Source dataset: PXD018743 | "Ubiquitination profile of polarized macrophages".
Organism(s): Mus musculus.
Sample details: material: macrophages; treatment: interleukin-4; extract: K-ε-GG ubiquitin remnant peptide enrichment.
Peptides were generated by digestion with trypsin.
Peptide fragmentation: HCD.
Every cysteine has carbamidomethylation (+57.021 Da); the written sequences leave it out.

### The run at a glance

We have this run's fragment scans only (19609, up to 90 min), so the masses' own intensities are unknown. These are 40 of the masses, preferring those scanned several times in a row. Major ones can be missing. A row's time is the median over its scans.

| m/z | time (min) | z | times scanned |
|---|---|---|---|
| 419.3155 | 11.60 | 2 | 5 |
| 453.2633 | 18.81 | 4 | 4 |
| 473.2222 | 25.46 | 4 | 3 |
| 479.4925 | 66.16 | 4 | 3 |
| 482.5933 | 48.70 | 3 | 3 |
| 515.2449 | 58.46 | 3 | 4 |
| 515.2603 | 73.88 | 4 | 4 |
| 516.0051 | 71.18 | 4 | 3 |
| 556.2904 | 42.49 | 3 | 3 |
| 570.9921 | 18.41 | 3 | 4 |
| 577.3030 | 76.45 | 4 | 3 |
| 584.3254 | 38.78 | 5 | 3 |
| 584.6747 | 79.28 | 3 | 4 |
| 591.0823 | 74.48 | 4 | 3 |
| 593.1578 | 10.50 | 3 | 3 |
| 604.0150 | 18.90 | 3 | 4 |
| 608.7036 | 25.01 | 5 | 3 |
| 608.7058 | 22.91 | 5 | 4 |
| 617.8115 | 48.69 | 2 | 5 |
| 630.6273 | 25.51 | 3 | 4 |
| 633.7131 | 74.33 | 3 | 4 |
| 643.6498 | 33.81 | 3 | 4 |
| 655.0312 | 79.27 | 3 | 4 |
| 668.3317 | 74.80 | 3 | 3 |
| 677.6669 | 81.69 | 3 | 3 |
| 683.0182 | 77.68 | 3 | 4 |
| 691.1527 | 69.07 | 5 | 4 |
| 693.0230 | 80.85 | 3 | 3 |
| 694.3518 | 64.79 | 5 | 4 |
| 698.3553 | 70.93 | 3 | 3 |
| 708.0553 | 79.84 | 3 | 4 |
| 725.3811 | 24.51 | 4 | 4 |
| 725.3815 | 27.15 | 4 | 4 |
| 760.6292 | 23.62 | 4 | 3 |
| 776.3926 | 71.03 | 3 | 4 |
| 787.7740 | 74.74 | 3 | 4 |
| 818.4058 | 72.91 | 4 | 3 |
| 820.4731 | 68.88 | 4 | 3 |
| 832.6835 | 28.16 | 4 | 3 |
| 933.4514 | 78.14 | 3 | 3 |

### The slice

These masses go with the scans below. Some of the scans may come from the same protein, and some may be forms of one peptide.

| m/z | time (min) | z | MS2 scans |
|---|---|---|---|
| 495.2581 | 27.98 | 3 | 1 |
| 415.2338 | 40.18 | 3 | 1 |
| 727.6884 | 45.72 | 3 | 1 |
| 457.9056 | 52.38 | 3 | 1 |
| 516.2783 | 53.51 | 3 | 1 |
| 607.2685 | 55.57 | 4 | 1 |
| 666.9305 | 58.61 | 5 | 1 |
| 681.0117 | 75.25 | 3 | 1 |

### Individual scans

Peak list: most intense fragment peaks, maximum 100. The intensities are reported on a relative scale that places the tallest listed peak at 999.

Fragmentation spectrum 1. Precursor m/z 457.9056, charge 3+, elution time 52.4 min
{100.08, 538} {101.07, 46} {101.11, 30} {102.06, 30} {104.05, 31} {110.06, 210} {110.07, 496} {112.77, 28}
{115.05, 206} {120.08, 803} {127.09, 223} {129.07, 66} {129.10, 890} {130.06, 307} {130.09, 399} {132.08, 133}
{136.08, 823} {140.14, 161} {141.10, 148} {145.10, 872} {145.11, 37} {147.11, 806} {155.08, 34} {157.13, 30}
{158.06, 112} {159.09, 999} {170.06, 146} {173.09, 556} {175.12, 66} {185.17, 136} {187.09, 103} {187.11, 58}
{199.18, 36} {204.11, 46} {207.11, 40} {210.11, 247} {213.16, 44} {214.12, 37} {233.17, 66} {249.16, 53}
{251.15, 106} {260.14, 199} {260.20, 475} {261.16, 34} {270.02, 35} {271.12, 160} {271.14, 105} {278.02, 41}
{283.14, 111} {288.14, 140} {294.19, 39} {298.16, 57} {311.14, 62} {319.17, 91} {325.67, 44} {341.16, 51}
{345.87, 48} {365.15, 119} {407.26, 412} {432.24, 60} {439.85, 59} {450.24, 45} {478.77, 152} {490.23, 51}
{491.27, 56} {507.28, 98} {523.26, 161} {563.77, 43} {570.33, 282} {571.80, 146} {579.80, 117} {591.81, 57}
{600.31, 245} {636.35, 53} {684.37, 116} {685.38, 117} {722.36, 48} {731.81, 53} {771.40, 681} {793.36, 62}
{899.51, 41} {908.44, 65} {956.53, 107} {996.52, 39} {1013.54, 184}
Leading candidate: ATWK(gg)SNYFLK
Confidence: almost certain, 99%
Protein: Large ribosomal subunit protein uL10 (Rplp0, P14869)
What each peak is: 101.11 imm. K, 120.08 imm. F, 129.10 y(1)-H2O, 130.09 y(1)-NH3, 136.08 imm. Y, 145.10 a(2), 147.11 y(1), 155.08 b(2)-H2O, 159.09 imm. W, 173.09 b(2), 233.17 int(FL-CO), 260.14 int(TW-CO), 260.20 y(2), 261.16 int(FL), 283.14 int(YF-CO), 288.14 int(TW), 311.14 int(YF), 341.16 b(3)-H2O, 365.15 int(SNY), 407.26 y(3), 507.28 y(7)^2, 570.33 y(4), 600.31 y(8)^2, 684.37 y(5), 771.40 y(6), 1013.54 y(7)

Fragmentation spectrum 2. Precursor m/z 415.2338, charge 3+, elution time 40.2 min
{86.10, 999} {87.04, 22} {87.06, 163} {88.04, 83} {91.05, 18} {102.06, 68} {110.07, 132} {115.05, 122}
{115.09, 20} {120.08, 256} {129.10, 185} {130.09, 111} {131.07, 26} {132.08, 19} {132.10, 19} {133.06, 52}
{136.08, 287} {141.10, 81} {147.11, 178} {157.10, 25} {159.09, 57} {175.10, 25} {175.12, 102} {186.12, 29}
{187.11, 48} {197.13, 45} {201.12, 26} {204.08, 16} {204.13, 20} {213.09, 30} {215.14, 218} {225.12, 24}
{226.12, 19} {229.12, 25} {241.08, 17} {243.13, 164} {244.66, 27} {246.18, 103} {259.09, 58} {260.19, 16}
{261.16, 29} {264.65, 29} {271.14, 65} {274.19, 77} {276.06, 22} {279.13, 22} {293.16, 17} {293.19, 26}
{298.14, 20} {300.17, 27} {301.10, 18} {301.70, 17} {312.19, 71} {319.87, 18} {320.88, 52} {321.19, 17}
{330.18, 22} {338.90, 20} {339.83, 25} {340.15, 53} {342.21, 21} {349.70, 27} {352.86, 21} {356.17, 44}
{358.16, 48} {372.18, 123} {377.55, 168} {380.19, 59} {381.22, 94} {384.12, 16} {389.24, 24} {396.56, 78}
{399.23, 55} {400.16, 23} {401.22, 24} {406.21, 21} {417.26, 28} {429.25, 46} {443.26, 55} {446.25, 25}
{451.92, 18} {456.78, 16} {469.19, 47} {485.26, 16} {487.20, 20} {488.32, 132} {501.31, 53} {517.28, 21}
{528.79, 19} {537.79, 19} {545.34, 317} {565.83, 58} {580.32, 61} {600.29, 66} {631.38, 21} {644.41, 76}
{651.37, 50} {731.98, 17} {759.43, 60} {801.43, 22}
Leading candidate: IEELDVGK(gg)VK
Confidence: almost certain, 99%
Protein: Type II inositol 1,4,5-trisphosphate 5-phosphatase (Inpp5b, Q8K337)
What each peak is: 86.10 imm. L/I, 88.04 imm. D, 102.06 imm. E, 129.10 y(1)-H2O, 130.09 y(1)-NH3, 147.11 y(1), 215.14 a(2), 225.12 b(2)-H2O, 243.13 b(2), 244.66 y(3)^2, 246.18 y(2), 340.15 int(ELD-H2O), 358.16 int(ELD), 372.18 b(3), 399.23 int(VGK(gg)), 485.26 b(4), 487.20 int(EELD), 488.32 y(3), 545.34 y(4), 600.29 b(5), 644.41 y(5), 759.43 y(6)

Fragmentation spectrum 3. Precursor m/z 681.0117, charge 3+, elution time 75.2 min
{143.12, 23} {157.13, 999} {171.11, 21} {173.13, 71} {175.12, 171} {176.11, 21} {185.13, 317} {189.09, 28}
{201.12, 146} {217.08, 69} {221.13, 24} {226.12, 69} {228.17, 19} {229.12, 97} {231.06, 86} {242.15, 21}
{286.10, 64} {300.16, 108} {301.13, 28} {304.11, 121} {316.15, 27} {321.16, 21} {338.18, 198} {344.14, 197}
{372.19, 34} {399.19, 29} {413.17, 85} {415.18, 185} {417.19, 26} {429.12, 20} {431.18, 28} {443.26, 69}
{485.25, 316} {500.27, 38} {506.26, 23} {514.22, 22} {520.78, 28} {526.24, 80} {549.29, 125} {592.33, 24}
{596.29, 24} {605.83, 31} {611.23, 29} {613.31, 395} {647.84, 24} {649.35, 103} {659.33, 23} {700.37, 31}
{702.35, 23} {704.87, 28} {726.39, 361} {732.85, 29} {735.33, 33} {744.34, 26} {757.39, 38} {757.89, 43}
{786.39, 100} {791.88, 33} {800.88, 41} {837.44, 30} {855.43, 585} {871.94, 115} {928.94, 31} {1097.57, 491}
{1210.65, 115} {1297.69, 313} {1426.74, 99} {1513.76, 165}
Leading candidate: ALDDISESIK(gg)ELQFYR
Confidence: almost certain, 99%
Protein: Oligoribonuclease, mitochondrial (Rexo2, Q9D8S4)
What each peak is: 157.13 a(2), 173.13 int(IS-CO), 175.12 y(1), 185.13 b(2), 189.09 int(SE-CO), 201.12 int(IS), 217.08 int(SE), 229.12 int(LD), 231.06 int(DD), 242.15 int(LQ), 286.10 int(SES-H2O), 300.16 b(3), 304.11 int(SES), 316.15 int(DIS), 321.16 y(2)-NH3, 338.18 y(2), 344.14 int(LDD), 372.19 int(K(gg)E), 415.18 b(4), 431.18 int(DDIS), 443.26 int(SIK(gg)), 485.25 y(3), 549.29 y(7)^2, 596.29 y(4)-NH3, 605.83 y(8)^2, 613.31 y(4), 649.35 y(9)^2, 704.87 y(10)-H2O^2, 726.39 y(5), 744.34 b(7), 757.39 y(11)^2, 757.89 y(11)^2 isotope, 855.43 y(6), 1097.57 y(7), 1210.65 y(8), 1297.69 y(9), 1426.74 y(10), 1513.76 y(11)

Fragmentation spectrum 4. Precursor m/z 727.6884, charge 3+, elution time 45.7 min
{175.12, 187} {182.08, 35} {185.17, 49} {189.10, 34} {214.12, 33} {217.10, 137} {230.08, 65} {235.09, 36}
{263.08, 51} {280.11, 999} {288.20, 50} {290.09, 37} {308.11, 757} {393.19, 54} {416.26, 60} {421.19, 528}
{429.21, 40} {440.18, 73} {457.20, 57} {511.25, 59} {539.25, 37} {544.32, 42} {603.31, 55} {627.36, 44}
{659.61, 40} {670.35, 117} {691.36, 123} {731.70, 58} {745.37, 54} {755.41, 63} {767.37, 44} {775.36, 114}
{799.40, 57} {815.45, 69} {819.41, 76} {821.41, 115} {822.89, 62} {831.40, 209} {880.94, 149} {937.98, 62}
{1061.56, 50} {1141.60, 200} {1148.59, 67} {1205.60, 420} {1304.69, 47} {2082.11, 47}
Leading candidate: CFIVGADNVGSK(gg)QM(ox)QQIR
Confidence: almost certain, 99%
Protein: Large ribosomal subunit protein uL10 (Rplp0, P14869)
What each peak is: 175.12 y(1), 214.12 int(NV), 230.08 int(DN), 280.11 a(2), 288.20 y(2), 290.09 b(2)-H2O, 308.11 b(2), 393.19 a(3), 416.26 y(3), 421.19 b(3), 544.32 y(4), 603.31 y(9)^2, 627.36 y(5)-CH4SO, 691.36 y(5), 755.41 y(6)-CH4SO, 767.37 y(12)^2, 799.40 y(14)-CH4SO^2, 819.41 y(6), 822.89 y(14)-NH3^2, 831.40 y(14)^2, 880.94 y(15)^2, 1061.56 y(7), 1148.59 y(8), 1205.60 y(9), 1304.69 y(10)

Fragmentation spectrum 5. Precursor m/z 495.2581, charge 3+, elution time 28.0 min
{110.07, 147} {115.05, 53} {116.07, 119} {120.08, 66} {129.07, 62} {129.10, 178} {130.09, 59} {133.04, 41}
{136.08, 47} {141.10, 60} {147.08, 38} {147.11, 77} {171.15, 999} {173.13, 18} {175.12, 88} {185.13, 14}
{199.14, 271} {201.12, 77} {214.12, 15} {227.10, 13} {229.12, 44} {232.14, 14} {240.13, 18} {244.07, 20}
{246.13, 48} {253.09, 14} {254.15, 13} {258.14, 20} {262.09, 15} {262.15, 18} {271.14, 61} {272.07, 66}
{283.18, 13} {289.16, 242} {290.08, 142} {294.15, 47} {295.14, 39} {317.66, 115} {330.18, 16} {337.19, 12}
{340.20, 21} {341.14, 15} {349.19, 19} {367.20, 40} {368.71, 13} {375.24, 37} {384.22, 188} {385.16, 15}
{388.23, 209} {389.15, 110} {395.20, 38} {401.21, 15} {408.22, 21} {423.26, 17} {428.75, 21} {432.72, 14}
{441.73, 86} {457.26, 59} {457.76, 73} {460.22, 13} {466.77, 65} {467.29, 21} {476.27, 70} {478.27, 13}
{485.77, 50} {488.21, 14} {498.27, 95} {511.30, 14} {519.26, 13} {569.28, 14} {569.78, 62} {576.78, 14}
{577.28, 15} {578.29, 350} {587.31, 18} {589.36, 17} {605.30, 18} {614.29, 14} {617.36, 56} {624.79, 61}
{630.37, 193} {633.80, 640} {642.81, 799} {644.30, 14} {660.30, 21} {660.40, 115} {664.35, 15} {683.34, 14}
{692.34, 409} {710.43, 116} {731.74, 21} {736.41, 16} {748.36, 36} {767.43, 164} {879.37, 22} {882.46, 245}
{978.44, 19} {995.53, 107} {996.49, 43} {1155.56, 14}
Leading candidate: VVECIDHK(gg)VGGR picked at isotope +1
Confidence: highly likely, 90%
Protein: Dual specificity protein kinase CLK1 (Clk1, P22518)
What each peak is: 110.07 imm. H, 115.05 int(GG), 133.04 imm. C(cam), 171.15 a(2), 175.12 y(1), 199.14 b(2), 201.12 int(VE-CO), 214.12 int(VGG), 229.12 int(VE), 232.14 y(2), 253.09 int(DH), 262.09 int(EC-CO), 272.07 int(EC-H2O), 289.16 y(3), 290.08 int(EC), 384.22 y(6)^2, 388.23 y(4), 389.15 int(VEC), 432.72 y(7)-H2O^2, 441.73 y(7)^2, 498.27 y(8)^2, 569.28 y(9)-H2O^2, 569.78 y(9)-NH3^2, 578.29 y(9)^2, 630.37 y(5), 633.80 y(10)-H2O^2, 642.81 y(10)^2, 683.34 y(11)-H2O^2, 692.34 y(11)^2, 767.43 y(6), 882.46 y(7), 995.53 y(8), 1155.56 y(9)

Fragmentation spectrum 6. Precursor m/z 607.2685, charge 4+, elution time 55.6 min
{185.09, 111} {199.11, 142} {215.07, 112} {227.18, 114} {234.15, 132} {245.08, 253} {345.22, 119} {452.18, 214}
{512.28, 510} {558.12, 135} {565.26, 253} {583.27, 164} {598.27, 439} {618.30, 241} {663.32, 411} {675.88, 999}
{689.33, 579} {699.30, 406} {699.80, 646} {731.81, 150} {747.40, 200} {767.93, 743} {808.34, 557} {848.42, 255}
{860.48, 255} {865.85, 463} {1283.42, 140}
Leading candidate: QPDELLDSMSDWCK(gg)EHHGK
Confidence: highly likely, 85%
Other candidates: QPDELLDSMSDWCKEHHGK(gg) [less likely, 5%]
Protein: Oligoribonuclease, mitochondrial (Rexo2, Q9D8S4)
What each peak is (best match): 452.18 b(4)-H2O, 565.26 b(5)-H2O, 583.27 b(5), 598.27 y(8)^2, 699.30 y(10)^2, 699.80 y(10)^2 isotope, 808.34 y(12)^2, 865.85 y(13)^2

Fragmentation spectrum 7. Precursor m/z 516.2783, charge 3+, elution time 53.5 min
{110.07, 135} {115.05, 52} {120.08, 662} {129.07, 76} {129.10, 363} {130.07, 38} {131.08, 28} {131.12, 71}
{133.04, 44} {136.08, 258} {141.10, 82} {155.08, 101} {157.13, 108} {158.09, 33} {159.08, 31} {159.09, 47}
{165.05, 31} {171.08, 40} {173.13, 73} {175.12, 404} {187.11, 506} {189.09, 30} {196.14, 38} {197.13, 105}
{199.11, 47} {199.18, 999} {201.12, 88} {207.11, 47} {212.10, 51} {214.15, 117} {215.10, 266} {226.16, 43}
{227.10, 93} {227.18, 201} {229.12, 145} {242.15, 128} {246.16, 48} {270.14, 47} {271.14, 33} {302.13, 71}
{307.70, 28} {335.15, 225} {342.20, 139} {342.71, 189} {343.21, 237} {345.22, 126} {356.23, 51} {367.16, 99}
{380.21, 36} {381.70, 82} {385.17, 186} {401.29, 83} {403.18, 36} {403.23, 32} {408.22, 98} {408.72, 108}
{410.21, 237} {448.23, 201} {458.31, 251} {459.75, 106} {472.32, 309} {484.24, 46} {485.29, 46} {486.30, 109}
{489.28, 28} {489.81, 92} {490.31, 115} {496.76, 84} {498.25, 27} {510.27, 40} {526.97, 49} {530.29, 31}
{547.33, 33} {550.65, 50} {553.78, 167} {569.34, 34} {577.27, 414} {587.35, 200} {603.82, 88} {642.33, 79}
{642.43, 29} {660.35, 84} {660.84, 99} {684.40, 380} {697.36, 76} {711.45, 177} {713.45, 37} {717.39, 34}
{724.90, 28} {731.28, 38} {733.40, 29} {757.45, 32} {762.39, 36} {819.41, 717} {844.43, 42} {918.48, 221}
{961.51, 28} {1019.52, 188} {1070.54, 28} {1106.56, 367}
Leading candidate: IIDVSTVK(gg)ELCR
Confidence: almost certain, 99%
Protein: Oligoribonuclease, mitochondrial (Rexo2, Q9D8S4)
What each peak is: 133.04 imm. C(cam), 158.09 y(1)-NH3, 175.12 y(1), 199.18 a(2), 227.18 b(2), 302.13 int(DVS), 335.15 y(2), 342.20 b(3), 403.18 int(DVST), 410.21 y(5)^2, 448.23 y(3), 459.75 y(6)^2, 510.27 y(7)^2, 553.78 y(8)^2, 577.27 y(4), 660.84 y(10)^2, 717.39 y(11)^2, 819.41 y(5), 918.48 y(6), 1019.52 y(7), 1106.56 y(8)

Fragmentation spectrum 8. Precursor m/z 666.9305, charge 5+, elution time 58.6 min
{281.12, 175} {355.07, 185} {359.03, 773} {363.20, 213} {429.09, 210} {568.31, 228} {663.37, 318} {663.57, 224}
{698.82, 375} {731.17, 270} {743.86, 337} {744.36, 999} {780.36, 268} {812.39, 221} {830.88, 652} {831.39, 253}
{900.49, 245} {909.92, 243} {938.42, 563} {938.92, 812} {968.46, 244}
Leading candidate: TIVNPDIK(gg)VVDFGSATYDDEHHSTLVSTR
Confidence: highly likely, 90%
Protein: Dual specificity protein kinase CLK1 (Clk1, P22518)
What each peak is: 363.20 y(3), 568.31 int(PDIK(gg)), 698.82 y(12)^2, 780.36 y(13)^2, 830.88 y(14)^2, 900.49 y(8), 909.92 y(16)^2, 938.42 y(17)^2, 938.92 y(17)^2 isotope, 968.46 y(25)^3

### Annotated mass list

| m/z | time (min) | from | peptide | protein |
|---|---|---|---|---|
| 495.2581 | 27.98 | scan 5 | VVECIDHK(gg)VGGR picked at isotope +1 | Clk1 |
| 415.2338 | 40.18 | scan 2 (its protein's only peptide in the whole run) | IEELDVGK(gg)VK | Inpp5b (rests on one peptide) |
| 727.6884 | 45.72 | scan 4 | CFIVGADNVGSK(gg)QM(ox)QQIR | Rplp0 |
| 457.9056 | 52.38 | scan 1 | ATWK(gg)SNYFLK | Rplp0 |
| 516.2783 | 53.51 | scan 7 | IIDVSTVK(gg)ELCR | Rexo2 |
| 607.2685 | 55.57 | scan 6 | QPDELLDSMSDWCK(gg)EHHGK (site uncertain) | Rexo2 |
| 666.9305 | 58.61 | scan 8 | TIVNPDIK(gg)VVDFGSATYDDEHHSTLVSTR | Clk1 |
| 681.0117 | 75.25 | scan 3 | ALDDISESIK(gg)ELQFYR | Rexo2 |

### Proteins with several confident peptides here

- Scans 1 and 4: 2 peptides of Large ribosomal subunit protein uL10 (Rplp0, P14869). These scans cover residues 7-16 and 27-44 of its 317 residues.
- Scans 3, 6 and 7: 3 peptides of Oligoribonuclease, mitochondrial (Rexo2, Q9D8S4). These scans cover residues 85-103, 166-177 and 196-211 of its 237 residues.
- Scans 5 and 8: 2 peptides of Dual specificity protein kinase CLK1 (Clk1, P22518). These scans cover residues 174-185 and 314-342 of its 483 residues.